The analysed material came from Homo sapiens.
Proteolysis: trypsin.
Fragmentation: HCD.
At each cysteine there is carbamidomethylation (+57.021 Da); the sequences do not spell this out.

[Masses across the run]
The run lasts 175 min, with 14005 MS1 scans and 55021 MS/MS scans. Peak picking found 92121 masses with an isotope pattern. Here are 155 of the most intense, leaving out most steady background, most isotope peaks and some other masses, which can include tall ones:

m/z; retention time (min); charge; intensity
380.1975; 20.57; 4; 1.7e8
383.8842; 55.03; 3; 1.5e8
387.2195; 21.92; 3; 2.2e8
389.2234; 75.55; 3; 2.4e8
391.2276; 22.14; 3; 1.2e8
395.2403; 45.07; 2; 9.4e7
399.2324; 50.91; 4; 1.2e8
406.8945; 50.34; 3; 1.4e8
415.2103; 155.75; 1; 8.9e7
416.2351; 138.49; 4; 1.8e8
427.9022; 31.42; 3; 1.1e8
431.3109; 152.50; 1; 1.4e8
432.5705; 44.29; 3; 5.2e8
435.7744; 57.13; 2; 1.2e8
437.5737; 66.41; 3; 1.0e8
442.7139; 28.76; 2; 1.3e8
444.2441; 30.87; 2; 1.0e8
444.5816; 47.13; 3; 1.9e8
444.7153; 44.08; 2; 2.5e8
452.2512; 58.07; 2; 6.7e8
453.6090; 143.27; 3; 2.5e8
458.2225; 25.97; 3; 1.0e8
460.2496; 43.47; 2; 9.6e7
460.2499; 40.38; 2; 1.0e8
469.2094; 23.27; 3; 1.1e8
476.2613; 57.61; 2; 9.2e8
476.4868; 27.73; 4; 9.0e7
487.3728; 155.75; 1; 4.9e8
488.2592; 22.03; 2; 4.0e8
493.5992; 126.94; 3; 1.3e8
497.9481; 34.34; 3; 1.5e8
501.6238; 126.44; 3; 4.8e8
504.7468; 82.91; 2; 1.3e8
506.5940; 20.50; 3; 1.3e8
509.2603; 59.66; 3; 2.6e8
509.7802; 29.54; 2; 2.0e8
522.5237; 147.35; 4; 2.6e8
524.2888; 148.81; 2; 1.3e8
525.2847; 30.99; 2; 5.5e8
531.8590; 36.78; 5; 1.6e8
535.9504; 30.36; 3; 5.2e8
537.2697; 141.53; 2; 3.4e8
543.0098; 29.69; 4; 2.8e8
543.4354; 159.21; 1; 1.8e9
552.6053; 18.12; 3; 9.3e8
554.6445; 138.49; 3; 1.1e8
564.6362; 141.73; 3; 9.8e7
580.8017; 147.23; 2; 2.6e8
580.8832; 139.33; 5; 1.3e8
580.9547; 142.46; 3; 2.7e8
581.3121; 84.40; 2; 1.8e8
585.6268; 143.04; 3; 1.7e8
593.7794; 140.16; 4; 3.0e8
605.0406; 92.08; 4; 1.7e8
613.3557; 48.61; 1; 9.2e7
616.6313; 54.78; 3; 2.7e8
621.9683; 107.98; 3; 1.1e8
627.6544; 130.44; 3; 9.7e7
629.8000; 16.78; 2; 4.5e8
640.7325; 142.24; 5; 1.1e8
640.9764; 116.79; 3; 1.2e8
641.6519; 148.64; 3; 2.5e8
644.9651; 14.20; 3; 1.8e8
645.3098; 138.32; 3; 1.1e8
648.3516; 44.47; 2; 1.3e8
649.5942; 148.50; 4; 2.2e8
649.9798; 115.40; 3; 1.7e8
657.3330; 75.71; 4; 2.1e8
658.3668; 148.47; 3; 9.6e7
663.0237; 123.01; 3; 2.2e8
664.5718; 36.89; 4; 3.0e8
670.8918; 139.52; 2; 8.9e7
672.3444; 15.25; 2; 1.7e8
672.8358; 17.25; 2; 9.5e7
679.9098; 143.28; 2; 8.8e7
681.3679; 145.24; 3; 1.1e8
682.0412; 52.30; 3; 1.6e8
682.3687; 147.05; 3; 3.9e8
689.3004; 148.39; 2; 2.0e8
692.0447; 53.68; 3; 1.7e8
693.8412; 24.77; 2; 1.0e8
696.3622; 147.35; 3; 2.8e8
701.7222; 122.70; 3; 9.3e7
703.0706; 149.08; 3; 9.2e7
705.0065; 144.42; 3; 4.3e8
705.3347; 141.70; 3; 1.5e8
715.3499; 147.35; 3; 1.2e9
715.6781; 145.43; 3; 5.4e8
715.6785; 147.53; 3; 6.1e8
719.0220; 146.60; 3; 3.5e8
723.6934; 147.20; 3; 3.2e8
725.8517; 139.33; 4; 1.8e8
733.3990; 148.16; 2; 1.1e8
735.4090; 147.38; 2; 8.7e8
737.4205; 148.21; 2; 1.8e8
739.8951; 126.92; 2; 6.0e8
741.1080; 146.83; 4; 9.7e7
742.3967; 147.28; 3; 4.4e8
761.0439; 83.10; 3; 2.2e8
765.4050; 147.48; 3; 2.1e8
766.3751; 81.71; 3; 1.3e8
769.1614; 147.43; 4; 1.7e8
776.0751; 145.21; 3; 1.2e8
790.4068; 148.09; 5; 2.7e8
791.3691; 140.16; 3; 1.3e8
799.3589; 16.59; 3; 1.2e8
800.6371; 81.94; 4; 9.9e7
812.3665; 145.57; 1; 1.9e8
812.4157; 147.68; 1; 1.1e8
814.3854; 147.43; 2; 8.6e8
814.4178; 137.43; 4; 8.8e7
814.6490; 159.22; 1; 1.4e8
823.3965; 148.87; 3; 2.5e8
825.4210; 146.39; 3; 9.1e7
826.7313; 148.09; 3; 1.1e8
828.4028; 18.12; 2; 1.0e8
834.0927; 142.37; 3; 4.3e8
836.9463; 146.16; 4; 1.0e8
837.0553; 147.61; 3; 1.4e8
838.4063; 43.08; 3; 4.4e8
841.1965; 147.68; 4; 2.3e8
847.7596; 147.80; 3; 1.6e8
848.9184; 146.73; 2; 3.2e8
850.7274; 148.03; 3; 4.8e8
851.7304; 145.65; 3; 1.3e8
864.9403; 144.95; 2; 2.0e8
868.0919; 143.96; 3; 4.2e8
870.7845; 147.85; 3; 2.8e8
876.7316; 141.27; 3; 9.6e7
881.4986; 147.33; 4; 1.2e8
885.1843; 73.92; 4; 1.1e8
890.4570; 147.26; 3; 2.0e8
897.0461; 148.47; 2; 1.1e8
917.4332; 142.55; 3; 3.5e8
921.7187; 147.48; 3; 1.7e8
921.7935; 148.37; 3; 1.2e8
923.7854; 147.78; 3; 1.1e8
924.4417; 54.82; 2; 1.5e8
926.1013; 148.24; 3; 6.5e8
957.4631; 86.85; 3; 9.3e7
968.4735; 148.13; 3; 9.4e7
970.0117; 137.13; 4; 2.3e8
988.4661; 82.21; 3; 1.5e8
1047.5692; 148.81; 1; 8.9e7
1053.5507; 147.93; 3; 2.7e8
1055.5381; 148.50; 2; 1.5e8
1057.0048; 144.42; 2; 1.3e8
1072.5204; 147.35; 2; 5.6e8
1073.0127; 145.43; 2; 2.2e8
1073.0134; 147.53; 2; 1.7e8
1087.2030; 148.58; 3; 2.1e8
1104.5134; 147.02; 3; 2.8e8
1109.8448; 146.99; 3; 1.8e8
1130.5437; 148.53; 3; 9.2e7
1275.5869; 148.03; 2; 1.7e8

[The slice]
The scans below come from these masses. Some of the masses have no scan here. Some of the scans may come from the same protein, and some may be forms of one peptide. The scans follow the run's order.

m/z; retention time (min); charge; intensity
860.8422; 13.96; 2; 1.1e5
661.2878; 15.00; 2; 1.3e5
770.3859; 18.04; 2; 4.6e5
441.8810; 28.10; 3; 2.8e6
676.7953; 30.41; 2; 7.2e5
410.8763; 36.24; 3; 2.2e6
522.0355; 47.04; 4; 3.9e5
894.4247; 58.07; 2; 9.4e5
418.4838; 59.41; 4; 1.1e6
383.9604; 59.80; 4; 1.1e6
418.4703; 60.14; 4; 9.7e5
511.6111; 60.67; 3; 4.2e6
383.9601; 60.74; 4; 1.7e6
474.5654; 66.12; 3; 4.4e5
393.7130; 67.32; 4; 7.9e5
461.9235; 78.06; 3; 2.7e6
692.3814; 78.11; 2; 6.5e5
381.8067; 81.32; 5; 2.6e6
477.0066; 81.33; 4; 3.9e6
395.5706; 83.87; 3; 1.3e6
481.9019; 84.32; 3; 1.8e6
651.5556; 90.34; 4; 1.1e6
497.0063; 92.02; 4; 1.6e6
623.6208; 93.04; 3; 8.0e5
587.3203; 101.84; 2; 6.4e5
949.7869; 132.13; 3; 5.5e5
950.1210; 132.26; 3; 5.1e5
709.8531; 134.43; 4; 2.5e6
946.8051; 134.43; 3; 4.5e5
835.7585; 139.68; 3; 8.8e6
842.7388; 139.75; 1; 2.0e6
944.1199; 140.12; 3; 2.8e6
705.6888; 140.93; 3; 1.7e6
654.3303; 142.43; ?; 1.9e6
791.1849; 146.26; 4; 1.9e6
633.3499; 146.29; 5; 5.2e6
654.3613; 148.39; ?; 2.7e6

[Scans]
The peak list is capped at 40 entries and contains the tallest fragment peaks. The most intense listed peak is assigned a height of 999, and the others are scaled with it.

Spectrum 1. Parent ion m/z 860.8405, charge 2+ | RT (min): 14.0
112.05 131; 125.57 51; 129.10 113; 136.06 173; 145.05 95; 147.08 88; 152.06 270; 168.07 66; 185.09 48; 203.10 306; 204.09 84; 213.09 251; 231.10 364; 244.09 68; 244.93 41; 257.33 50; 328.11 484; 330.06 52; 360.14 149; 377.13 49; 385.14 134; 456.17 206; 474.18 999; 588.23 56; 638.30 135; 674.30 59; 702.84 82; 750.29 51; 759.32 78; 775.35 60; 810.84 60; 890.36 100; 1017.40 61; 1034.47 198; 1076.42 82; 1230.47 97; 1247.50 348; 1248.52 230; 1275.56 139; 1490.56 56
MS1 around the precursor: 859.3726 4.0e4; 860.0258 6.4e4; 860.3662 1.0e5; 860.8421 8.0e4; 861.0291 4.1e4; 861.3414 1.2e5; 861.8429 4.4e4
Labelled peaks: 147.08 = y2+, 377.13 = y4+, 474.18 = y5+, 588.23 = y6+, 231.10 = b2+, 360.14 = b3+, 674.30 = b6+, 775.35 = b7+, 890.36 = b8+, 1076.42 = b10+, 1247.50 = b12+, 244.09 = y3-H2O+, 456.17 = y5-H2O+, 213.09 = b2-H2O+, 1230.47 = b12-NH3+, 203.10 = a2+, 328.11 = PDD internal, 385.14 = PDDG internal
Proposed peptides: {"TEEEGKTDGEGNPDDGA": "99%"}
From: Sodium channel regulatory subunit beta-2 (SCN2B, O60939)

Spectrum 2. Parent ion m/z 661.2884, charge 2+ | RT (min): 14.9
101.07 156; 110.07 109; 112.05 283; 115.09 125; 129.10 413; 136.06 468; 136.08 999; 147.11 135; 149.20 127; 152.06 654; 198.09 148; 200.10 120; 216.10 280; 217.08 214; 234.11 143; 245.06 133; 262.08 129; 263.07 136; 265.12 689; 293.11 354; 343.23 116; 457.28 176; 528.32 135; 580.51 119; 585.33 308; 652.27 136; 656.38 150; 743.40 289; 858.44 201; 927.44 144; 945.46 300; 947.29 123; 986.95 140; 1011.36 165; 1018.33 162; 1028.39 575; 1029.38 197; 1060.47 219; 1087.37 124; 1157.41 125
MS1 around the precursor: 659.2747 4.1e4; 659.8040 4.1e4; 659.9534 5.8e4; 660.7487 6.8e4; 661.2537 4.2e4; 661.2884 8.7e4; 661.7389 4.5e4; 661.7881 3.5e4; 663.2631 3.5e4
Labelled peaks: 147.11 = y1+, 343.23 = y3+, 457.28 = y5+, 528.32 = y6+, 585.33 = y7+, 656.38 = y8+, 743.40 = y9+, 858.44 = y10+, 945.46 = y11+, 1060.47 = y12+, 262.08 = b2+, 129.10 = y1-H2O+, 927.44 = y11-H2O+, 198.09 = b2-CH4SO+, 245.06 = b2-NH3+, 652.27 = p-H2O++, 200.10 = AGA internal, 216.10 = SAG internal
Proposed peptides: {"M(ox)NDSN(deam)SAGAGGPVK": "99%"}
From: Ras-related protein Rab-8B (RAB8B, Q92930)

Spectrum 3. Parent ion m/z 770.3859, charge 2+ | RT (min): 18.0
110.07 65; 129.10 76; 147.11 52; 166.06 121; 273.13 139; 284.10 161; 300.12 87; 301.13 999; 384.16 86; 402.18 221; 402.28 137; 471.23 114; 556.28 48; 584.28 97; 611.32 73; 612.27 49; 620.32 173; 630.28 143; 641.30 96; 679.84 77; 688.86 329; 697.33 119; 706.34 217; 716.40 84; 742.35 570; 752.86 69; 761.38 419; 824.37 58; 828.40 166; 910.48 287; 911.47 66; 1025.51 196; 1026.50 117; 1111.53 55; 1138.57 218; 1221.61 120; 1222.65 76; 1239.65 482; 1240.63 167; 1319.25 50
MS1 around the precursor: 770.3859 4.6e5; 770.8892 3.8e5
Labelled peaks: nothing assigned
Proposed peptides: unknown

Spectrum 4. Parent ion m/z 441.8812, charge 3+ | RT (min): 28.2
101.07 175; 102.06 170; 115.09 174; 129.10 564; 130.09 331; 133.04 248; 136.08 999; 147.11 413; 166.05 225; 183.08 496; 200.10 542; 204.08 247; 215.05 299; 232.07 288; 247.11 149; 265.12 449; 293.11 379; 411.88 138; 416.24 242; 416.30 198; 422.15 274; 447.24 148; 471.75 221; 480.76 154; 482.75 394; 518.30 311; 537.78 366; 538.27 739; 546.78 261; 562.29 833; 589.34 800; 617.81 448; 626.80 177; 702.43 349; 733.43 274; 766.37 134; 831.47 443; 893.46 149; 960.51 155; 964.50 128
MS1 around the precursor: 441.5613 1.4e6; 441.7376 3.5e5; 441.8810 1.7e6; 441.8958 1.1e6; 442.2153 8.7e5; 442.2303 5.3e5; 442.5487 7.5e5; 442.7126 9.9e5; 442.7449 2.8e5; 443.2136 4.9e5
Labelled peaks: 147.11 = y1+, 733.43 = y6+, 893.46 = y7+, 447.24 = y7++, 964.50 = y8+, 482.75 = y8++, 546.78 = y9++, 626.80 = y10++, 232.07 = b2+, 129.10 = y1-H2O+, 130.09 = y1-NH3+, 538.27 = y9-NH3++, 204.08 = a2+, 101.07 = imm Q, 133.04 = imm C(cam), 136.08 = imm Y
Proposed peptides: {"ACQACPRGLYK": "99%"}
From: Ephrin type-B receptor 6 (EPHB6, O15197)
Likely co-fragmented peptide: AQYEEIAQRSK (3+, m/z 441.56): 200.10 = b2+, 518.30 = y4+, 589.34 = y5+, 702.43 = y6+, 831.47 = y7+, 960.51 = y8+

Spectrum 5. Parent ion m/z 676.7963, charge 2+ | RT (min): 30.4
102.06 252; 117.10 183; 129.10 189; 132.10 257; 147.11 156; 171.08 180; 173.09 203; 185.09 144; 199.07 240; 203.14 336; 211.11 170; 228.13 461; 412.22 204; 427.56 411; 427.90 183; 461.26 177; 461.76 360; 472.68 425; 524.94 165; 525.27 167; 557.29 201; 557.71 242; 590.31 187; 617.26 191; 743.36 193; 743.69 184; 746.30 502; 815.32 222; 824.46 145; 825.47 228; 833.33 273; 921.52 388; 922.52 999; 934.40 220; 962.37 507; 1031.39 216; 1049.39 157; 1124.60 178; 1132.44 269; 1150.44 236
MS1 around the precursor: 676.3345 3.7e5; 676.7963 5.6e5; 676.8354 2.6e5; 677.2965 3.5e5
Labelled peaks: 132.10 = y1+, 203.14 = y2+, 617.26 = b5+, 746.30 = b6+, 833.33 = b7+, 962.37 = b8+, 1150.44 = b10+, 815.32 = b7-H2O+, 472.68 = b8-H2O++, 1031.39 = b9-H2O+, 1132.44 = b10-H2O+, 102.06 = imm E
Proposed peptides: {"RDSEEESESTAL": "99%"}
From: Rho GTPase-activating protein 44 (ARHGAP44, Q17R89)

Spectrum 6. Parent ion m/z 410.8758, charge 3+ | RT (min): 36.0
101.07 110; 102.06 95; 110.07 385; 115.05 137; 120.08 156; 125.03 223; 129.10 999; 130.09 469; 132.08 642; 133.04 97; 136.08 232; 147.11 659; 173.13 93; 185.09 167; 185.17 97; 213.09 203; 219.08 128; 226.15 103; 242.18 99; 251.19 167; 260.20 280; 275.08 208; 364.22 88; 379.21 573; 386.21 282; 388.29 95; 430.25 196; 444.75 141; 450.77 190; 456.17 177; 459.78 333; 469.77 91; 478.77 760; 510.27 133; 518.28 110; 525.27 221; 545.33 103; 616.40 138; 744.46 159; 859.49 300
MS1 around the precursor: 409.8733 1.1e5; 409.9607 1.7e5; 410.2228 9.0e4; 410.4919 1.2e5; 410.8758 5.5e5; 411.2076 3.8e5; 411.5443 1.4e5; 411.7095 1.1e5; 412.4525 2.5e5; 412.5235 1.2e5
Labelled peaks: 147.11 = y1+, 260.20 = y2+, 388.29 = y3+, 251.19 = y4++, 616.40 = y5+, 744.46 = y6+, 859.49 = y7+, 430.25 = y7++, 478.77 = y8++, 275.08 = b2+, 129.10 = y1-H2O+, 130.09 = y1-NH3+, 242.18 = y2-H2O+, 364.22 = y6-NH3++, 469.77 = y8-H2O++, 456.17 = PDQD internal, 101.07 = imm Q, 133.04 = imm C(cam)
Proposed peptides: {"NCPDQDLKIK": "99%"}
From: Calcium-dependent secretion activator 1 (CADPS, Q9ULU8)

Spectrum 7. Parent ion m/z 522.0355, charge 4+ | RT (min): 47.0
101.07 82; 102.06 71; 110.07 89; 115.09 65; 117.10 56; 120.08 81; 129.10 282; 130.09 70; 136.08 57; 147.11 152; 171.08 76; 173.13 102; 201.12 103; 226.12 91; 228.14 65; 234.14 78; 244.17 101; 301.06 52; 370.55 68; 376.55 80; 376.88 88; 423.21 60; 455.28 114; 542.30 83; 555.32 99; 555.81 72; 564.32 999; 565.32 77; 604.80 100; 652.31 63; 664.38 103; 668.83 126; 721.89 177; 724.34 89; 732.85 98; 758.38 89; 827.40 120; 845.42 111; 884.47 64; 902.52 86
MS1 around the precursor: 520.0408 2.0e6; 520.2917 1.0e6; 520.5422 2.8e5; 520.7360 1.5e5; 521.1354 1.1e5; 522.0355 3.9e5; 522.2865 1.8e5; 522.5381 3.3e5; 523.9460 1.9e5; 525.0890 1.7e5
Labelled peaks: 147.11 = y1+, 244.17 = y2+, 902.52 = y7+, 564.32 = y9++, 376.55 = y9+++, 664.38 = y11++, 721.89 = y12++, 455.28 = b4+, 228.14 = b4++, 542.30 = b5+, 758.38 = b7+, 845.42 = b8+, 423.21 = b8++, 129.10 = y1-H2O+, 130.09 = y1-NH3+, 555.32 = y9-H2O++, 555.81 = y9-NH3++, 827.40 = b8-H2O+, 173.13 = SL-CO internal, 201.12 = SL internal, 226.12 = PQ internal, 101.07 = imm Q, 376.88 = y9+++ iso1
Proposed peptides: {"LRGQSTDSLPQTICRKPK": "99%"}
From: FERM domain-containing protein 6 (FRMD6, Q96NE9)

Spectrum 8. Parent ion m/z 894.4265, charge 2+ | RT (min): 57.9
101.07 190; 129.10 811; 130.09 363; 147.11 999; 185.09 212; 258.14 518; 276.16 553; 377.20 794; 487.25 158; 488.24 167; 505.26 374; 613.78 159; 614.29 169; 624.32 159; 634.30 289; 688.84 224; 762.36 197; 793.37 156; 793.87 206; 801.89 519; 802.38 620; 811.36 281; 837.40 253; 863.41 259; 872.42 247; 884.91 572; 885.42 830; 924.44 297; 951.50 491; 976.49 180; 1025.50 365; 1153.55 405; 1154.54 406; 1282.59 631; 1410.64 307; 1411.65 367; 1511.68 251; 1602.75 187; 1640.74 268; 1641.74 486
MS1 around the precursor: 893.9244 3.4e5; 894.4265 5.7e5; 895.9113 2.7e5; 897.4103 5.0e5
Labelled peaks: 147.11 = y1+, 276.16 = y2+, 377.20 = y3+, 505.26 = y4+, 634.30 = y5+, 762.36 = y6+, 863.41 = y7+, 976.49 = y8+, 624.32 = y10++, 688.84 = y11++, 1602.75 = y13+, 801.89 = y13++, 837.40 = y14++, 1154.54 = b10+, 1411.65 = b12+, 1641.74 = b14+, 129.10 = y1-H2O+, 130.09 = y1-NH3+, 258.14 = y2-H2O+, 487.25 = y4-H2O+, 488.24 = y4-NH3+, 793.37 = y13-NH3++, 885.42 = p-H2O++, 101.07 = imm Q, 793.87 = y13-NH3++ iso1, 802.38 = y13++ iso1
Proposed peptides: {"(carb)-AAPEERDLTQEQTEK": "90%"}
From: FAS-associated factor 2 (FAF2, Q96CS3)

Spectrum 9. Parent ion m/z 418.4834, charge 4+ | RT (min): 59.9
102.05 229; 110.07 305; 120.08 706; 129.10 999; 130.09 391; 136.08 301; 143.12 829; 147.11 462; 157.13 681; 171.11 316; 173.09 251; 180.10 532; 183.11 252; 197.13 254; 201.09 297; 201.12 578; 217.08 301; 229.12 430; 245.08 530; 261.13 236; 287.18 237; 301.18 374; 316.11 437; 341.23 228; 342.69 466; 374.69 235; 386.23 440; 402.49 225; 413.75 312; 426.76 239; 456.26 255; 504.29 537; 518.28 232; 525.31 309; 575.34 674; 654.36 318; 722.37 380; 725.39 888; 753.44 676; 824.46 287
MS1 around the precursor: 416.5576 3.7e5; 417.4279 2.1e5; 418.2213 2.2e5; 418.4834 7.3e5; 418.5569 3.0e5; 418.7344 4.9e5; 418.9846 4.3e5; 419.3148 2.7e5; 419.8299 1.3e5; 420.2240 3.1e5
Labelled peaks: 147.11 = y1+, 753.44 = y7+, 426.76 = y8++, 341.23 = b3+, 504.29 = b4+, 301.18 = b5++, 374.69 = b6++, 129.10 = y1-H2O+, 130.09 = y1-NH3+, 157.13 = a2+, 402.49 = p-CH4SO++++, 110.07 = imm H, 136.08 = imm Y
Proposed peptides: {"ALRYPM(ox)AVGLNKGHK": "99%"}
From: Large ribosomal subunit protein eL36 (RPL36, Q9Y3U8)
Likely co-fragmented peptide: LDEAVAEAHLGK (3+, m/z 418.22): 229.12 = b2+, 525.31 = y5+, 654.36 = y6+, 725.39 = y7+, 824.46 = y8+

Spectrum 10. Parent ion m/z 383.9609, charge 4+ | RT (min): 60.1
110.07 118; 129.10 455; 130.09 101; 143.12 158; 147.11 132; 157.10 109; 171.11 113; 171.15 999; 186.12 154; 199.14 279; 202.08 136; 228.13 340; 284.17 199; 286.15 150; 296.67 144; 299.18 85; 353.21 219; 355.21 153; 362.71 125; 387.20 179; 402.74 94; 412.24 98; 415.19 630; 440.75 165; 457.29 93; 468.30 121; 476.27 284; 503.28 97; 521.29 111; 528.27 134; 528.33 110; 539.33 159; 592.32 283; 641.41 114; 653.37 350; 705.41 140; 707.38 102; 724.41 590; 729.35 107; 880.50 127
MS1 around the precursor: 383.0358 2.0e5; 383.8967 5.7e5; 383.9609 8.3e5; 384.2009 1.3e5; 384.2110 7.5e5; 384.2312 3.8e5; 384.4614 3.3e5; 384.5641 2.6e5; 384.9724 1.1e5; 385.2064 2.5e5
Labelled peaks: 147.11 = y1+, 521.29 = y4+, 592.32 = y5+, 296.67 = y5++, 705.41 = y6+, 353.21 = y6++, 402.74 = y7++, 503.28 = y9++, 286.15 = b2+, 415.19 = b3+, 528.27 = b4+, 729.35 = b6+, 129.10 = y1-H2O+, 130.09 = y1-NH3+, 457.29 = y4-CH4SO+, 641.41 = y6-CH4SO+, 387.20 = a3+
Proposed peptides: {"REELSNVLAAM(ox)RK": "99%"}
From: Large ribosomal subunit protein eL36 (RPL36, Q9Y3U8)
Likely co-fragmented peptide: VVAGVANALAHK (3+, m/z 383.90): 199.14 = b2+, 284.17 = y2+, 355.21 = y3+, 468.30 = y4+, 539.33 = y5+, 653.37 = y6+, 724.41 = y7+, 880.50 = y9+

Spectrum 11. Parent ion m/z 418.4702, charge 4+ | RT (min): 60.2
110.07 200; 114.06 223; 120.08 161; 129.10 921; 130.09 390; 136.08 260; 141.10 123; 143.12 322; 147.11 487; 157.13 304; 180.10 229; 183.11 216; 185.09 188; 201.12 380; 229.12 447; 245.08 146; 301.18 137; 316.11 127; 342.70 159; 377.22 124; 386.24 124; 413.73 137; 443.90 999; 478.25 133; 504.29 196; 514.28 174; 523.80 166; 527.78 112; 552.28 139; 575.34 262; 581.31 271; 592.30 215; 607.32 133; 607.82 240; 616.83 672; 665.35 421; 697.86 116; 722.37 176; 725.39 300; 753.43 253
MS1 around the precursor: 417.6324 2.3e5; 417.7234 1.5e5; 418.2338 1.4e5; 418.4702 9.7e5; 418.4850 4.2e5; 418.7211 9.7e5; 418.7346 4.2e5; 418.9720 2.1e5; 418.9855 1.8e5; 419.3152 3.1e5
Labelled peaks: 147.11 = y1+, 523.80 = y8++, 581.31 = y9++, 616.83 = y10++, 665.35 = y11++, 443.90 = y11+++, 114.06 = b1+, 129.10 = y1-H2O+, 130.09 = y1-NH3+, 607.82 = y10-H2O++, 110.07 = imm H
Proposed peptides: {"(ac)-ALDPADQHLRHVEK": "90%"}
From: COX assembly mitochondrial protein homolog (CMC1, Q7Z7K0)

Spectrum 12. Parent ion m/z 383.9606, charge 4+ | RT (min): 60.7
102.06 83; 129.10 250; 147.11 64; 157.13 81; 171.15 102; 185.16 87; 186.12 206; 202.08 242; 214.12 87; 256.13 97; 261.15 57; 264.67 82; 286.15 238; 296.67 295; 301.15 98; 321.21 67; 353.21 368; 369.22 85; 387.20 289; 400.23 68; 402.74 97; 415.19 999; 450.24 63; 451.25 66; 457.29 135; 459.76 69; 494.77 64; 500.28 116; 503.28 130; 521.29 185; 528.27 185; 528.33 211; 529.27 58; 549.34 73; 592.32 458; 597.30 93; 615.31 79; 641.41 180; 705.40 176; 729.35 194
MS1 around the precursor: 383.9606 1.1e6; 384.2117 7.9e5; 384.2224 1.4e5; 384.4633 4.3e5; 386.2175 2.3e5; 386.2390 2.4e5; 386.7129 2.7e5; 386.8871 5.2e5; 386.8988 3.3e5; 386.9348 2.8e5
The same precursor as scan 10. Shared peaks include that scan's y1+, y4+, y5+, y5++, y6+, y6++, y7++ and y9++.
Labelled peaks: 147.11 = y1+, 450.24 = y3+, 521.29 = y4+, 261.15 = y4++, 592.32 = y5+, 296.67 = y5++, 705.40 = y6+, 353.21 = y6++, 402.74 = y7++, 459.76 = y8++, 503.28 = y9++, 286.15 = b2+, 415.19 = b3+, 615.31 = b5+, 729.35 = b6+, 129.10 = y1-H2O+, 457.29 = y4-CH4SO+, 528.33 = y5-CH4SO+, 264.67 = y5-CH4SO++, 641.41 = y6-CH4SO+, 321.21 = y6-CH4SO++, 451.25 = y8-NH3++, 494.77 = y9-NH3++, 256.13 = b4-NH3++, 597.30 = b5-H2O+, 387.20 = a3+, 186.12 = NV-CO internal, 202.08 = SN internal, 214.12 = NV internal, 301.15 = SNV internal, 102.06 = imm E
Proposed peptides: {"REELSNVLAAM(ox)RK": "99%"}
From: Large ribosomal subunit protein eL36 (RPL36, Q9Y3U8)

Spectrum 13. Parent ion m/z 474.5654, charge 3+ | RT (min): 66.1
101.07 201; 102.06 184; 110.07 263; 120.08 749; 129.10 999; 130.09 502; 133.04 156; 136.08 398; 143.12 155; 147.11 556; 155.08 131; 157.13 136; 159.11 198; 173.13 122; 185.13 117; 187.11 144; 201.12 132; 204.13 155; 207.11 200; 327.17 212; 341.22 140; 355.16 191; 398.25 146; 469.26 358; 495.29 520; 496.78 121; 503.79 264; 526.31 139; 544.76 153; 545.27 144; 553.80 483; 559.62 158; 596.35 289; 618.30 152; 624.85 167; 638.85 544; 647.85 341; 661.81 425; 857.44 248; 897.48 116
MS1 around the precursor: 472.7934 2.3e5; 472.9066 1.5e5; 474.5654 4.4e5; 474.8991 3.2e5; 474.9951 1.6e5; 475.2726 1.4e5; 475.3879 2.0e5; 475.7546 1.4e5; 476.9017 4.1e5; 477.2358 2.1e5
Labelled peaks: 147.11 = y1+, 857.44 = y7+, 544.76 = y9++, 618.30 = y10++, 661.81 = y11++, 187.11 = b2+, 129.10 = y1-H2O+, 130.09 = y1-NH3+, 159.11 = a2+, 120.08 = imm F, 133.04 = imm C(cam)
Proposed peptides: {"VSFCAPDRNLDK": "90%"}
From: Numb-like protein (NUMBL, Q9Y6R0)

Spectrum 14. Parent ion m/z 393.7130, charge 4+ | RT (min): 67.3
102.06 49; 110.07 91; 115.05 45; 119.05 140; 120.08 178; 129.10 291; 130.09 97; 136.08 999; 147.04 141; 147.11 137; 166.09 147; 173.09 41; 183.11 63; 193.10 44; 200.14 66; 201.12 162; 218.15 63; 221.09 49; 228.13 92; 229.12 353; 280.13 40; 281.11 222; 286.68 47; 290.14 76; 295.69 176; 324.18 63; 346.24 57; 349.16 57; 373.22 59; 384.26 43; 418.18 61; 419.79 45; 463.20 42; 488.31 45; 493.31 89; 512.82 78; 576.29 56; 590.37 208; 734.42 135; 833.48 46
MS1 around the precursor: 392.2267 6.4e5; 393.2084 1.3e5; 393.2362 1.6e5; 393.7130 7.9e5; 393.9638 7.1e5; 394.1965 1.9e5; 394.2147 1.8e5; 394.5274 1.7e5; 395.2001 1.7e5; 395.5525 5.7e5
Labelled peaks: 147.11 = y1+, 218.15 = y2+, 346.24 = y3+, 493.31 = y4+, 590.37 = y5+, 295.69 = y5++, 734.42 = y7+, 833.48 = y8+, 221.09 = b2+, 129.10 = y1-H2O+, 130.09 = y1-NH3+, 200.14 = y2-H2O+, 201.12 = y2-NH3+, 193.10 = a2+, 115.05 = GG internal, 349.16 = PNH internal, 373.22 = PFK internal, 110.07 = imm H, 120.08 = imm F, 136.08 = imm Y
Proposed peptides: {"YGGPNHIVGSPFKAK": "99%"}
From: Filamin-B (FLNB, O75369)

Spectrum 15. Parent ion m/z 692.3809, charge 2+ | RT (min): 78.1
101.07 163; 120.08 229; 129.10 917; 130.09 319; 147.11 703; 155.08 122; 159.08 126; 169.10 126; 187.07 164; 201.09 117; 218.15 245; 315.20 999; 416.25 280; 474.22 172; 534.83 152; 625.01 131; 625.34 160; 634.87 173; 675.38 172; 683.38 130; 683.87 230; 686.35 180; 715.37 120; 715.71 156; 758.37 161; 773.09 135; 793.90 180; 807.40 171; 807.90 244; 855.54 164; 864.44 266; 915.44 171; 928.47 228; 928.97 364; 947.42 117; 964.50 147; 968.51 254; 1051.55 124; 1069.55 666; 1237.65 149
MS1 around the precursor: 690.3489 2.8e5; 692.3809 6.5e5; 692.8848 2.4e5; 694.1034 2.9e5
Labelled peaks: 147.11 = y1+, 218.15 = y2+, 315.20 = y3+, 416.25 = y4+, 855.54 = y8+, 534.83 = y10++, 634.87 = y12++, 187.07 = b2+, 968.51 = b9+, 1069.55 = b10+, 1237.65 = b12+, 129.10 = y1-H2O+, 130.09 = y1-NH3+, 1051.55 = b10-H2O+, 159.08 = a2+, 683.38 = p-H2O++, 683.87 = p-NH3++, 169.10 = PA internal, 201.09 = AE internal
Proposed peptides: {"DAENVGRLITPAK": "99%"}
From: Calcium-dependent secretion activator 1 (CADPS, Q9ULU8)

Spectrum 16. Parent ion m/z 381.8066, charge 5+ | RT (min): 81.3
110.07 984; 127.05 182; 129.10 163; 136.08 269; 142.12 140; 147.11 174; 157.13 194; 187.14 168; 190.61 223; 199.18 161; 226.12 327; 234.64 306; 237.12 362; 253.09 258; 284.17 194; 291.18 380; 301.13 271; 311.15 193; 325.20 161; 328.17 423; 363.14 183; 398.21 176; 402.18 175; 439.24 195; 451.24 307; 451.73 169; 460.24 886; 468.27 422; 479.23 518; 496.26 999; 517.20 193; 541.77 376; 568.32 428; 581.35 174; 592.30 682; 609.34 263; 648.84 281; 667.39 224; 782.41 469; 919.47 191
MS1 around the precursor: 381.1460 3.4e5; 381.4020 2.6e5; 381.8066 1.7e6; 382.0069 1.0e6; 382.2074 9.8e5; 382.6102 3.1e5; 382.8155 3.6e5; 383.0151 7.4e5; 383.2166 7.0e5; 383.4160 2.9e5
Labelled peaks: 147.11 = y1+, 284.17 = y2+, 398.21 = y3+, 568.32 = y5+, 667.39 = y6+, 782.41 = y7+, 919.47 = y8+, 460.24 = y8++, 541.77 = y9++, 592.30 = y10++, 648.84 = y11++, 328.17 = b3+, 496.26 = b5+, 609.34 = b6+, 129.10 = y1-H2O+, 451.24 = y8-H2O++, 451.73 = y8-NH3++, 311.15 = b3-NH3+, 479.23 = b5-NH3+, 468.27 = a5+, 581.35 = a6+, 253.09 = HD internal, 301.13 = YH internal, 325.20 = RPA internal, 402.18 = TYH internal, 439.24 = NRPA internal, 517.20 = TYHD internal, 110.07 = imm H, 136.08 = imm Y
Proposed peptides: {"GNRPAILTYHDVGLNHK": "99%"}
From: Protein NDRG4 (NDRG4, Q9ULP0)

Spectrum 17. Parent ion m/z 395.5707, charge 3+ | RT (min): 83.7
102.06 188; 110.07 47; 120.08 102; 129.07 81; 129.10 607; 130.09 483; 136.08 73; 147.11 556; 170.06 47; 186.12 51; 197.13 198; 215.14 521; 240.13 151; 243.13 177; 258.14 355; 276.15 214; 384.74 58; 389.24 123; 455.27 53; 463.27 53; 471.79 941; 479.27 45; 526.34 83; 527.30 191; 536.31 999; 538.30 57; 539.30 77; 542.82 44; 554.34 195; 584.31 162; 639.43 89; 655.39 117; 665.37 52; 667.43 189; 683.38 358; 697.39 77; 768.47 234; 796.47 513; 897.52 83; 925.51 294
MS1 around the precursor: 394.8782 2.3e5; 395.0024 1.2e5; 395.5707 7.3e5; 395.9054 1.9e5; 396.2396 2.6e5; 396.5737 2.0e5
Labelled peaks: 147.11 = y1+, 276.15 = y2+, 389.24 = y3+, 471.79 = y8++, 536.31 = y9++, 243.13 = b2+, 697.39 = b6+, 796.47 = b7+, 129.10 = y1-H2O+, 130.09 = y1-NH3+, 258.14 = y2-H2O+, 463.27 = y8-NH3++, 527.30 = y9-H2O++, 215.14 = a2+, 768.47 = a7+, 455.27 = ARLN internal, 102.06 = imm E
Proposed peptides: {"LEARLNVLEK": "99%"}
From: Elongation factor 1-delta (EEF1D, P29692)

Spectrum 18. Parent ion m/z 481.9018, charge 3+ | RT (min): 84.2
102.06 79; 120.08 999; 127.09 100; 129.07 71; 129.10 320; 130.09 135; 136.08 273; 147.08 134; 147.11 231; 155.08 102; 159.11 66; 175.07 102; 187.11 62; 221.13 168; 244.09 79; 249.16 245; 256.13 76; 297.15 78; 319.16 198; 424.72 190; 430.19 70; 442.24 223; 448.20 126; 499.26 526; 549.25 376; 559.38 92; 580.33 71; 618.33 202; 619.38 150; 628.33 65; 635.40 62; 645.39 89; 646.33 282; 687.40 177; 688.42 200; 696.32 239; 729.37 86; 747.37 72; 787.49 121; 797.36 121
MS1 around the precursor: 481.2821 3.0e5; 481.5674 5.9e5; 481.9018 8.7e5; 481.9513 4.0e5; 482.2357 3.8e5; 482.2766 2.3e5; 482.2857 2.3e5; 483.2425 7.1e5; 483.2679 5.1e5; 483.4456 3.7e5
Labelled peaks: 147.11 = y1+, 319.16 = y3+, 448.20 = y4+, 549.25 = y5+, 696.32 = y6+, 797.36 = y7+, 442.24 = b4+, 499.26 = b5+, 646.33 = b6+, 747.37 = b7+, 129.10 = y1-H2O+, 130.09 = y1-NH3+, 430.19 = y4-H2O+, 729.37 = b7-H2O+, 618.33 = a6+, 102.06 = imm E, 120.08 = imm F
Proposed peptides: {"RAVDGFTFTEGDK isolated at M+1": "99%"}
From: Neural cell adhesion molecule 2 (NCAM2, O15394)

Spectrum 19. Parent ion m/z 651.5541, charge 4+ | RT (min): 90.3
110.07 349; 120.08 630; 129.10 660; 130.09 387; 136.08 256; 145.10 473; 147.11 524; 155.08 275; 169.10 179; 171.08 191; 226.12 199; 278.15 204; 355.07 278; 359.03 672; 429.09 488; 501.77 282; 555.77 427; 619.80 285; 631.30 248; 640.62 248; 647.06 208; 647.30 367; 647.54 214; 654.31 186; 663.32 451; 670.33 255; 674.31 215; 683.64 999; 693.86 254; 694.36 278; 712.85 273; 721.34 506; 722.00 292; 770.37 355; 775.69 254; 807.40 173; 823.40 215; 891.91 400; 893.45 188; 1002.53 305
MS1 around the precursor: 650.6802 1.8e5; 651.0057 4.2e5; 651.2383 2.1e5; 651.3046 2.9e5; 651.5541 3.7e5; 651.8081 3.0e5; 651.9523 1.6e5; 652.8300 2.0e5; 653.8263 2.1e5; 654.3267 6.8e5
Labelled peaks: 147.11 = y1+, 278.15 = y2+, 555.77 = b9++, 619.80 = b11++, 663.32 = b12++, 712.85 = b13++, 770.37 = b14++, 891.91 = b16++, 640.62 = b17+++, 683.64 = b18+++, 721.34 = b19+++, 775.69 = b20+++, 129.10 = y1-H2O+, 130.09 = y1-NH3+, 654.31 = b12-H2O++, 647.06 = p-NH3++++, 110.07 = imm H, 136.08 = imm Y, 647.30 = p-NH3++++ iso1
Proposed peptides: {"RYTMSRSLDGASVN(deam)ENHEIYMK isolated at M+1": "85%", "RYTMSRSLDGASVNEN(deam)HEIYMK isolated at M+1": "5%"}
From: Isoform 4 of Band 4.1-like protein 3 (EPB41L3, Q9Y2J2-4) (or a close relative)

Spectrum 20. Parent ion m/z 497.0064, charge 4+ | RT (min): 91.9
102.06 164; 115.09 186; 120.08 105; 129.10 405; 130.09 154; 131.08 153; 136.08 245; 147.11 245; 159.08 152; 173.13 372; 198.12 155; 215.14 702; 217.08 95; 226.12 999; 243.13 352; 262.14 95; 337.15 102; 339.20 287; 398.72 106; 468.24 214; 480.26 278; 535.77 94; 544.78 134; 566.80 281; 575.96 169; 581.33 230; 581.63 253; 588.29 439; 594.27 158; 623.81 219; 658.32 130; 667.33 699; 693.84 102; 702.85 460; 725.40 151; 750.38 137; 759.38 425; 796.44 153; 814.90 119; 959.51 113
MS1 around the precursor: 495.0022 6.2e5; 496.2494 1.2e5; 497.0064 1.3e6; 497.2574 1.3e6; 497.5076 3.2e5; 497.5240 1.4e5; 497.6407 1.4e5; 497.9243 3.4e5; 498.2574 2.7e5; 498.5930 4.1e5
Labelled peaks: 147.11 = y1+, 262.14 = y2+, 725.40 = y6+, 796.44 = y7+, 398.72 = y7++, 959.51 = y8+, 480.26 = y8++, 544.78 = y9++, 588.29 = y10++, 623.81 = y11++, 667.33 = y12++, 702.85 = y13++, 759.38 = y14++, 581.63 = y16+++, 243.13 = b2+, 468.24 = b4+, 581.33 = b5+, 129.10 = y1-H2O+, 130.09 = y1-NH3+, 535.77 = y9-H2O++, 658.32 = y12-H2O++, 693.84 = y13-H2O++, 750.38 = y14-H2O++, 814.90 = y15-NH3++, 215.14 = a2+, 131.08 = AS-CO internal, 159.08 = AS internal, 198.12 = PQ-CO internal, 217.08 = SE internal, 226.12 = PQ internal, 339.20 = PQI internal, 102.06 = imm E, 136.08 = imm Y
Proposed peptides: {"LEPQIASASEYAHRGLDK": "99%"}
From: Perilipin-3 (PLIN3, O60664)

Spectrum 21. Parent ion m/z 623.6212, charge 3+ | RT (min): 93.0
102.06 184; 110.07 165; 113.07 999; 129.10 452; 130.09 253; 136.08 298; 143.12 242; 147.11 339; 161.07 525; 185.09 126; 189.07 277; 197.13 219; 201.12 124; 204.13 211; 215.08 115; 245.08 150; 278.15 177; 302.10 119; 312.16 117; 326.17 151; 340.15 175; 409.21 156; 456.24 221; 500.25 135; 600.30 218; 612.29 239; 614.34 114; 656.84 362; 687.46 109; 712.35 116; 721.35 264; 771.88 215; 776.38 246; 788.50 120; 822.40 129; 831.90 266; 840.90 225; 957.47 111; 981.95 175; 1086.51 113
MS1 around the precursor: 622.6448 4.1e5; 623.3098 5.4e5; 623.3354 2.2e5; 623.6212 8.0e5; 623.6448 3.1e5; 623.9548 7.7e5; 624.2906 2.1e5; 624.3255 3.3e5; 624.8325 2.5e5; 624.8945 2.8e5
Labelled peaks: 147.11 = y1+, 278.15 = y2+, 957.47 = y8+, 1086.51 = y9+, 612.29 = y10++, 776.38 = y14++, 840.90 = y15++, 189.07 = b2+, 129.10 = y1-H2O+, 130.09 = y1-NH3+, 831.90 = y15-H2O++, 161.07 = a2+, 102.06 = imm E, 110.07 = imm H, 136.08 = imm Y
Proposed peptides: {"GMESAGIHETTYNSIMK": "90%"}
From: Actin, alpha cardiac muscle 1 (ACTC1, P68032) (or a close relative)

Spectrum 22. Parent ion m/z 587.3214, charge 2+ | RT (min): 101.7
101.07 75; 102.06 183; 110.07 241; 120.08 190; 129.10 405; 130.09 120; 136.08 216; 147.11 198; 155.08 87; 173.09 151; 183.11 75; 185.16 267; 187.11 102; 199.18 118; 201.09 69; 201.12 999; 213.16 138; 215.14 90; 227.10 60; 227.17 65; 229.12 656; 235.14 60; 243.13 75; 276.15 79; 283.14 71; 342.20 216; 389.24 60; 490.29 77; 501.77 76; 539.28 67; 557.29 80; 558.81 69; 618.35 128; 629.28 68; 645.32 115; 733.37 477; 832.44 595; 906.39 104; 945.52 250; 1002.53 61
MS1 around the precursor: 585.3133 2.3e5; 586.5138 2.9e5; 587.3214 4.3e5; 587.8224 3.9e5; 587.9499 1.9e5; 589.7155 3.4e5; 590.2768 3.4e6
Labelled peaks: 147.11 = y1+, 276.15 = y2+, 389.24 = y3+, 490.29 = y4+, 618.35 = y5+, 733.37 = y6+, 832.44 = y7+, 945.52 = y8+, 229.12 = b2+, 342.20 = b3+, 129.10 = y1-H2O+, 130.09 = y1-NH3+, 201.12 = a2+, 185.16 = LV-CO internal, 199.18 = LL-CO internal, 213.16 = LV internal, 215.14 = TI internal, 227.17 = LL internal, 243.13 = IE internal, 101.07 = imm Q, 102.06 = imm E
Proposed peptides: {"DLLVDQTIEK": "90%", "DLIVDQTIEK": "10%"}
From: Numb-like protein (NUMBL, Q9Y6R0) (or a close relative)

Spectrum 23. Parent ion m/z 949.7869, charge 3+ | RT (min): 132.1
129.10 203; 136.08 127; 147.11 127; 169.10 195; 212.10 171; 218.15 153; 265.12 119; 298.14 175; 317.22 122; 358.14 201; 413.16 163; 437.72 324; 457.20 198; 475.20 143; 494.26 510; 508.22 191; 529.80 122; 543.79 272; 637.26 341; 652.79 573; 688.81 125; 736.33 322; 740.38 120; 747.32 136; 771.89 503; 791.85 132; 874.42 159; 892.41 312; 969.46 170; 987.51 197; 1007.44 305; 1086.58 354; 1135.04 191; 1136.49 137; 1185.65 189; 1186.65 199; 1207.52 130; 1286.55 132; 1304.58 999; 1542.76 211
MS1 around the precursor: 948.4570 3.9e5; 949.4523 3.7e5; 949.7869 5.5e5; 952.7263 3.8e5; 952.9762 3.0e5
Labelled peaks: 147.11 = y1+, 508.22 = y4+, 637.26 = y5+, 736.33 = y6+, 892.41 = y8+, 1007.44 = y9+, 1136.49 = y10+, 1207.52 = y11+, 1304.58 = y12+, 652.79 = y12++, 874.42 = b7+, 437.72 = b7++, 987.51 = b8+, 494.26 = b8++, 1086.58 = b9+, 543.79 = b9++, 1185.65 = b10+, 1542.76 = b14+, 771.89 = b14++, 129.10 = y1-H2O+, 1286.55 = y12-H2O+, 969.46 = b18-NH3++, 169.10 = AP internal, 298.14 = PAE internal, 358.14 = GDNA internal, 413.16 = PAED internal, 1186.65 = b10+ iso1
Proposed peptides: {"TLRCPVM(ox)LVVGDNAPAEDGVVECNSK isolated at M+1": "85%", "TLRCP(ox)VMLVVGDNAPAEDGVVECNSK isolated at M+1": "15%"}
From: Protein NDRG4 (NDRG4, Q9ULP0)

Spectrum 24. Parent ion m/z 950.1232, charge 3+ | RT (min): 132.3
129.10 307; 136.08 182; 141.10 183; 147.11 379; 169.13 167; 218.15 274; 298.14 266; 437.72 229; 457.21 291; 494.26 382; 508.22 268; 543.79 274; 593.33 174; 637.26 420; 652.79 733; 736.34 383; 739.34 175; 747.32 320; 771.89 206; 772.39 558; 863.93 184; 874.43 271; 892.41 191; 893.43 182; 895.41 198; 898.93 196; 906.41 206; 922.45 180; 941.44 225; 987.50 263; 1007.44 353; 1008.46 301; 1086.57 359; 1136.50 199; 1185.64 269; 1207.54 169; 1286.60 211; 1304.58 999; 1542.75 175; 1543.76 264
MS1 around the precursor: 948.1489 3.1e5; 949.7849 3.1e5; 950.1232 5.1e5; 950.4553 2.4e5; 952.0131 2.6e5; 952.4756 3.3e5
Labelled peaks: 147.11 = y1+, 508.22 = y4+, 637.26 = y5+, 736.34 = y6+, 892.41 = y8+, 1007.44 = y9+, 1207.54 = y11+, 1304.58 = y12+, 652.79 = y12++, 874.43 = b7+, 437.72 = b7++, 987.50 = b8+, 494.26 = b8++, 1086.57 = b9+, 543.79 = b9++, 1185.64 = b10+, 593.33 = b10++, 771.89 = b14++, 129.10 = y1-H2O+, 298.14 = PAE internal, 772.39 = b14++ iso1
Proposed peptides: {"TLRCPVM(ox)LVVGDNAPAEDGVVECNSK isolated at M+2": "80%", "TLRCP(ox)VMLVVGDNAPAEDGVVECNSK isolated at M+2": "10%", "TLRCPVM(ox)LVVGDN(deam)APAEDGVVECNSK isolated at M+1": "10%"}
From: Protein NDRG4 (NDRG4, Q9ULP0)

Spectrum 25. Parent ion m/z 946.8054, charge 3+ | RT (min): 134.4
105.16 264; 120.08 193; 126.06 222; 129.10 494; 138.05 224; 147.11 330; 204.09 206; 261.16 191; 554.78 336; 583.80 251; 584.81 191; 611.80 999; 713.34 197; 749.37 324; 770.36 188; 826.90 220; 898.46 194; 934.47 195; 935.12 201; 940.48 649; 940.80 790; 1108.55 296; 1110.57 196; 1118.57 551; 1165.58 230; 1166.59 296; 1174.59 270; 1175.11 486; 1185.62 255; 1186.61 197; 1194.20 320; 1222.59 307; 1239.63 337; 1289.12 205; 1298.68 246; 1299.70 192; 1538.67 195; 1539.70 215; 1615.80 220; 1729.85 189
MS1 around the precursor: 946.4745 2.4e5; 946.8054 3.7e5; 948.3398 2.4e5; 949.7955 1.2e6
Labelled peaks: 147.11 = y1+, 261.16 = y2+, 749.37 = y6+, 1108.55 = y9+, 554.78 = y9++, 1165.58 = y10+, 1222.59 = y11+, 611.80 = y11++, 1539.70 = y14+, 770.36 = y14++, 826.90 = y15++, 1118.57 = y20++, 1175.11 = y21++, 1239.63 = y22++, 1185.62 = b11+, 1615.80 = b15+, 1729.85 = b17+, 1289.12 = b24++, 129.10 = y1-H2O+, 1166.59 = y21-NH3++, 584.81 = b11-NH3++, 940.48 = p-H2O+++, 940.80 = p-NH3+++
Proposed peptides: {"GSNTELTVRNIIN(deam)SDGGPYVCRATNK isolated at M+1": "60%", "GSNTELTVRN(deam)IINSDGGPYVCRATNK isolated at M+1": "30%"}
From: Neural cell adhesion molecule 2 (NCAM2, O15394)

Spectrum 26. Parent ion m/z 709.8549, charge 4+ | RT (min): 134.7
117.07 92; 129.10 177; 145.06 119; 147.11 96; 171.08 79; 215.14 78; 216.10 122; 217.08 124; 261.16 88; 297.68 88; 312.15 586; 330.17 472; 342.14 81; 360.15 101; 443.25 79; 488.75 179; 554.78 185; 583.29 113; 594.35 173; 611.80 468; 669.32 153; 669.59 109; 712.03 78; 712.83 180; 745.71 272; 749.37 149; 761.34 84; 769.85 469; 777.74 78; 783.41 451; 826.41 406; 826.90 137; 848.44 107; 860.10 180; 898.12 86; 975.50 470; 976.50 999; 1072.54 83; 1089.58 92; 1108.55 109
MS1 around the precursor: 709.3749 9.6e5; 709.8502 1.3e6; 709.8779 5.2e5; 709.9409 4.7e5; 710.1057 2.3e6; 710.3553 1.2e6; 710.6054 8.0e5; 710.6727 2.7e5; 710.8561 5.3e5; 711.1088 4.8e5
Labelled peaks: 147.11 = y1+, 261.16 = y2+, 749.37 = y6+, 848.44 = y7+, 1108.55 = y9+, 554.78 = y9++, 583.29 = y10++, 611.80 = y11++, 712.83 = y13++, 769.85 = y14++, 712.03 = y19+++, 745.71 = y20+++, 783.41 = y21+++, 860.10 = y23+++, 898.12 = y24+++, 145.06 = b2+, 360.15 = b4+, 1072.54 = b10+, 129.10 = y1-H2O+, 761.34 = y14-NH3++, 342.14 = b4-H2O+, 117.07 = a2+, 215.14 = LT internal, 216.10 = NT internal, 443.25 = ELTV internal
Proposed peptides: {"GSNTELTVRNIINSDGGPYVCRATNK": "99%"}
From: Neural cell adhesion molecule 2 (NCAM2, O15394)

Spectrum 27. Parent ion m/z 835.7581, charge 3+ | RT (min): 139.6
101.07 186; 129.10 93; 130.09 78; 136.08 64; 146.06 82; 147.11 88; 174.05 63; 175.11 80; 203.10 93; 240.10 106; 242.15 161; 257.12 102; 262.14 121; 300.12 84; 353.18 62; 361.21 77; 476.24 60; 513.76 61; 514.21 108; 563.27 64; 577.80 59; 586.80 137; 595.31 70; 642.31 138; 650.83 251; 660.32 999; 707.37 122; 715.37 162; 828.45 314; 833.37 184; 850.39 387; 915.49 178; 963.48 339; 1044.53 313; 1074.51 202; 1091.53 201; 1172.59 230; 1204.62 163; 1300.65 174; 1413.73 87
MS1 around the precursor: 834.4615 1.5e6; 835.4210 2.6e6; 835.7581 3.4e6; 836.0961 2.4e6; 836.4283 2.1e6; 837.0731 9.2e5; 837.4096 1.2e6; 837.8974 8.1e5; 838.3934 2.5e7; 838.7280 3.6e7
Labelled peaks: 147.11 = y1+, 1300.65 = y11+, 650.83 = y11++, 1413.73 = y12+, 707.37 = y12++, 1091.53 = b9+, 1204.62 = b10+, 130.09 = y1-NH3+, 642.31 = y11-NH3++, 1074.51 = b9-NH3+, 101.07 = imm Q
Proposed peptides: {"ILNLCN(deam)QSFIPAFFQAHM(ox)AHK isolated at M+1": "20%", "ILN(deam)LCNQSFIPAFFQAHM(ox)AHK isolated at M+1": "15%", "ILNLCNQSFIPAFFQAHM(ox)AHK isolated at M+2": "15%", "something else": "50%"}
From: Hydrocephalus-inducing protein homolog (HYDIN, Q4G0P3), if the peptide is right

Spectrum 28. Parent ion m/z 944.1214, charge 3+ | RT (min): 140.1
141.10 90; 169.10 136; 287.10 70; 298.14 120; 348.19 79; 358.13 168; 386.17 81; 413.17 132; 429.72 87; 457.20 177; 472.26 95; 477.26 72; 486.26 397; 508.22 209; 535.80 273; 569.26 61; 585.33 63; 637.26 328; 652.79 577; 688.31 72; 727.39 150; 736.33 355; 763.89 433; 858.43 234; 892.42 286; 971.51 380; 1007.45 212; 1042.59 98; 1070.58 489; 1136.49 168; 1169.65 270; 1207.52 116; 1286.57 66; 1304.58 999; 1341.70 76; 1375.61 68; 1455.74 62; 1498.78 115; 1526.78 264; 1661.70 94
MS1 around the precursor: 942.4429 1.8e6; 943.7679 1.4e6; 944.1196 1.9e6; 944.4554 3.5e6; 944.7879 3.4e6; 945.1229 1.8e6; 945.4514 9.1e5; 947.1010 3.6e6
Labelled peaks: 348.19 = y3+, 508.22 = y4+, 637.26 = y5+, 736.33 = y6+, 892.42 = y8+, 1007.45 = y9+, 1136.49 = y10+, 1207.52 = y11+, 1304.58 = y12+, 652.79 = y12++, 1375.61 = y13+, 688.31 = y13++, 1661.70 = y16+, 727.39 = b6+, 858.43 = b7+, 429.72 = b7++, 971.51 = b8+, 486.26 = b8++, 1070.58 = b9+, 535.80 = b9++, 1169.65 = b10+, 585.33 = b10++, 1341.70 = b12+, 1455.74 = b13+, 1526.78 = b14+, 763.89 = b14++, 1286.57 = y12-H2O+, 477.26 = b8-H2O++, 1042.59 = a9+, 1498.78 = a14+, 141.10 = AP-CO internal, 169.10 = AP internal, 287.10 = GDN internal, 298.14 = PAE internal, 358.13 = GDNA internal, 386.17 = VGDN internal, 413.17 = PAED internal, 569.26 = PAEDGV internal
Proposed peptides: {"TLRCPVMLVVGDNAPAEDGVVECNSK": "99%"}
From: Protein NDRG4 (NDRG4, Q9ULP0)

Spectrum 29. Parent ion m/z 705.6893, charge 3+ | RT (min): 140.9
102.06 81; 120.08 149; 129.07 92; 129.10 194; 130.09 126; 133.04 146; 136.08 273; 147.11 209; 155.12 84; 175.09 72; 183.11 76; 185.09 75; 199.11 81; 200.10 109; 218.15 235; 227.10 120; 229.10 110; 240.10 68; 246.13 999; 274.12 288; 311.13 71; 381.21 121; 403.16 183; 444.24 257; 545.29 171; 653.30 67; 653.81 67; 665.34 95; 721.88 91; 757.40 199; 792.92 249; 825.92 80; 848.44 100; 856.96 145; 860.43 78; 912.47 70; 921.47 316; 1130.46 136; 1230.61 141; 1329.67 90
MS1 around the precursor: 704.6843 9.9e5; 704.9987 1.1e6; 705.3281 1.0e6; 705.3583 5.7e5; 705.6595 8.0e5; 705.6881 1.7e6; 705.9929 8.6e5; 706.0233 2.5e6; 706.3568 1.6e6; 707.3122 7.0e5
Labelled peaks: 147.11 = y1+, 218.15 = y2+, 381.21 = y3+, 1230.61 = y10+, 1329.67 = y11+, 665.34 = y11++, 721.88 = y12++, 757.40 = y13++, 792.92 = y14++, 856.96 = y15++, 921.47 = y16++, 274.12 = b2+, 403.16 = b3+, 129.10 = y1-H2O+, 130.09 = y1-NH3+, 848.44 = y15-NH3++, 912.47 = y16-H2O++, 133.04 = a1+, 246.13 = a2+, 200.10 = QA internal, 102.06 = imm E, 136.08 = imm Y
Proposed peptides: {"CLEQAALVNYSRLSEYAK": "99%"}
From: Calcium-dependent secretion activator 1 (CADPS, Q9ULU8)

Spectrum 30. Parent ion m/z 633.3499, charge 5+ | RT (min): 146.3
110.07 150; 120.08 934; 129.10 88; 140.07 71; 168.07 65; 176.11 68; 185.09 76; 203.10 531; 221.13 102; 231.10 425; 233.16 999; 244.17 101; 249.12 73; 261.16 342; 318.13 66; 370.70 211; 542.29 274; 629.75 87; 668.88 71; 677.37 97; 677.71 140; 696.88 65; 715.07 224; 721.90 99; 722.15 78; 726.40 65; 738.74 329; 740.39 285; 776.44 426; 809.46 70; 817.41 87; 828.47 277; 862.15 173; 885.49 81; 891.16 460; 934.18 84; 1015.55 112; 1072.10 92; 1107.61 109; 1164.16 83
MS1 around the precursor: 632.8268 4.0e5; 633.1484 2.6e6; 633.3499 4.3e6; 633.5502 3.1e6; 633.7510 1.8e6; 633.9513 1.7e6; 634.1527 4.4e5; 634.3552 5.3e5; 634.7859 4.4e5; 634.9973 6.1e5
Labelled peaks: 244.17 = y2+, 542.29 = y5+, 740.39 = y7+, 370.70 = y7++, 1015.55 = y18++, 677.37 = y18+++, 1072.10 = y19++, 715.07 = y19+++, 1107.61 = y20++, 738.74 = y20+++, 1164.16 = y21++, 776.44 = y21+++, 809.46 = y22+++, 828.47 = y23+++, 862.15 = y24+++, 891.16 = y25+++, 934.18 = y26+++, 261.16 = b2+, 129.10 = y1-H2O+, 233.16 = a2+, 629.75 = p-NH3^5, 185.09 = SP internal, 203.10 = TE-CO internal, 221.13 = FT-CO internal, 231.10 = TE internal, 249.12 = FT internal, 318.13 = TES internal, 110.07 = imm H, 120.08 = imm F, 677.71 = y18+++ iso1
Proposed peptides: {"LFTESTGVLALEDKELGRVILHPTPNSPK isolated at M+1": "99%"}
From: Calcium-dependent secretion activator 1 (CADPS, Q9ULU8)

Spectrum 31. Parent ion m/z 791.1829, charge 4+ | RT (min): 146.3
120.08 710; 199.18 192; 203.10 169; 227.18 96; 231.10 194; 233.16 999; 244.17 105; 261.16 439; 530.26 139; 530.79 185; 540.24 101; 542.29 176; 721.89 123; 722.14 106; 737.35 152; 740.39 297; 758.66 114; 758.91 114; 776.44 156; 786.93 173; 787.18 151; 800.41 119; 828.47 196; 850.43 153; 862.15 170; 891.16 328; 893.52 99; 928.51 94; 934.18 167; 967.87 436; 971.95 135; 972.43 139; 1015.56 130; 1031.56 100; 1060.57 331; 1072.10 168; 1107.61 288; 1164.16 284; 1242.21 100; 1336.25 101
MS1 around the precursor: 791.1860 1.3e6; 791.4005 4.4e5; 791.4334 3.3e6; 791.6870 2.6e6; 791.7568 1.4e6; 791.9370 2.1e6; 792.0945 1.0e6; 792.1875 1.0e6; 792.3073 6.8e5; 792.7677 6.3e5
Labelled peaks: 244.17 = y2+, 542.29 = y5+, 740.39 = y7+, 893.52 = y16++, 1015.56 = y18++, 1072.10 = y19++, 1107.61 = y20++, 1164.16 = y21++, 776.44 = y21+++, 1242.21 = y23++, 828.47 = y23+++, 862.15 = y24+++, 1336.25 = y25++, 891.16 = y25+++, 934.18 = y26+++, 967.87 = y27+++, 261.16 = b2+, 233.16 = a2+, 786.93 = p-NH3++++, 199.18 = IL-CO internal, 203.10 = TE-CO internal, 227.18 = IL internal, 231.10 = TE internal, 120.08 = imm F, 787.18 = p-NH3++++ iso1
Proposed peptides: {"LFTESTGVLALEDKELGRVILHPTPNSPK": "90%"}
From: Calcium-dependent secretion activator 1 (CADPS, Q9ULU8)

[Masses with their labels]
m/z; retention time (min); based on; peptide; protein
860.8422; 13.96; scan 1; TEEEGKTDGEGNPDDGA; SCN2B
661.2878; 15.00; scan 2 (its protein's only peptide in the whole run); M(ox)NDSN(deam)SAGAGGPVK; RAB8B (rests on one peptide)
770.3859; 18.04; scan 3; unassigned; -
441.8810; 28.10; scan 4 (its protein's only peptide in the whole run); ACQACPRGLYK; EPHB6 (rests on one peptide)
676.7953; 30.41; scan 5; RDSEEESESTAL; ARHGAP44
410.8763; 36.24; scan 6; NCPDQDLKIK; CADPS
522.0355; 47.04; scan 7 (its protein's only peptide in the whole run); LRGQSTDSLPQTICRKPK; FRMD6 (rests on one peptide)
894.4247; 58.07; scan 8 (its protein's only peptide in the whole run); (carb)-AAPEERDLTQEQTEK; FAF2 (rests on one peptide)
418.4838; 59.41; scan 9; ALRYPM(ox)AVGLNKGHK; RPL36
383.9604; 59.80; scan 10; REELSNVLAAM(ox)RK; RPL36
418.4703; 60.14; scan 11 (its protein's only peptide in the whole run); (ac)-ALDPADQHLRHVEK; CMC1 (rests on one peptide)
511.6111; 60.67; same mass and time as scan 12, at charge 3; REELSNVLAAM(ox)RK; RPL36
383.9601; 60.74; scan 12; REELSNVLAAM(ox)RK; RPL36
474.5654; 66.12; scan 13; VSFCAPDRNLDK; NUMBL
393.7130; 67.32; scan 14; YGGPNHIVGSPFKAK; FLNB
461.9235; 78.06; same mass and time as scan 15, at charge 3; DAENVGRLITPAK; CADPS
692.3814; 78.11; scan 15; DAENVGRLITPAK; CADPS
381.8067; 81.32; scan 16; GNRPAILTYHDVGLNHK; NDRG4
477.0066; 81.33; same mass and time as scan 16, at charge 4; GNRPAILTYHDVGLNHK; NDRG4
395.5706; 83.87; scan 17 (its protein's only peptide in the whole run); LEARLNVLEK; EEF1D (rests on one peptide)
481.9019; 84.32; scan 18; RAVDGFTFTEGDK isolated at M+1; NCAM2
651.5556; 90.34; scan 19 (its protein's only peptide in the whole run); RYTMSRSLDGASVN(deam)ENHEIYMK isolated at M+1; EPB41L3 (or a close relative) (rests on one peptide)
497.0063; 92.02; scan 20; LEPQIASASEYAHRGLDK; PLIN3
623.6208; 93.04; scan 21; GMESAGIHETTYNSIMK; ACTC1 (or a close relative)
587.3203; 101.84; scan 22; DLLVDQTIEK; NUMBL (or a close relative)
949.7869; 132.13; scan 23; TLRCPVM(ox)LVVGDNAPAEDGVVECNSK isolated at M+1 (site uncertain); NDRG4
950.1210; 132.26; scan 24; TLRCPVM(ox)LVVGDNAPAEDGVVECNSK isolated at M+2 (modification uncertain); NDRG4
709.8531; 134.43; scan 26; GSNTELTVRNIINSDGGPYVCRATNK; NCAM2
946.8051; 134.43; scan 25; GSNTELTVRNIIN(deam)SDGGPYVCRATNK isolated at M+1 (uncertain); NCAM2
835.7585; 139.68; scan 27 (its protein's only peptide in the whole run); ILNLCN(deam)QSFIPAFFQAHM(ox)AHK isolated at M+1 (only a guess); HYDIN, if the peptide is right (rests on one peptide)
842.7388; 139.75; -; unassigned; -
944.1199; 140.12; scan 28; TLRCPVMLVVGDNAPAEDGVVECNSK; NDRG4
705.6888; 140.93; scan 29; CLEQAALVNYSRLSEYAK; CADPS
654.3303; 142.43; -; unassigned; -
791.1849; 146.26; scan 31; LFTESTGVLALEDKELGRVILHPTPNSPK; CADPS
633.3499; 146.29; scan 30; LFTESTGVLALEDKELGRVILHPTPNSPK isolated at M+1; CADPS
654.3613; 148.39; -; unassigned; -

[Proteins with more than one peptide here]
- Scans 6, 15, 29, 30 and 31: 4 peptides of Calcium-dependent secretion activator 1 (CADPS, Q9ULU8). These scans cover residues 462-490, 502-511, 841-858 and 865-877 of its 1353 residues.
- Scans 9, 10 and 12: 2 peptides of Large ribosomal subunit protein eL36 (RPL36, Q9Y3U8). These scans cover residues 2-16 and 87-99 of its 105 residues.
- Scans 13 and 22: 2 peptides of Numb-like protein (NUMBL, Q9Y6R0). These scans cover residues 134-155 of its 609 residues. 1 of the peptides could also come from a close relative.
- Scans 16, 23, 24 and 28: 2 peptides of Protein NDRG4 (NDRG4, Q9ULP0). These scans cover residues 28-44 and 224-249 of its 352 residues.
- Scans 18, 25 and 26: 2 peptides of Neural cell adhesion molecule 2 (NCAM2, O15394). These scans cover residues 261-286 and 336-348 of its 837 residues.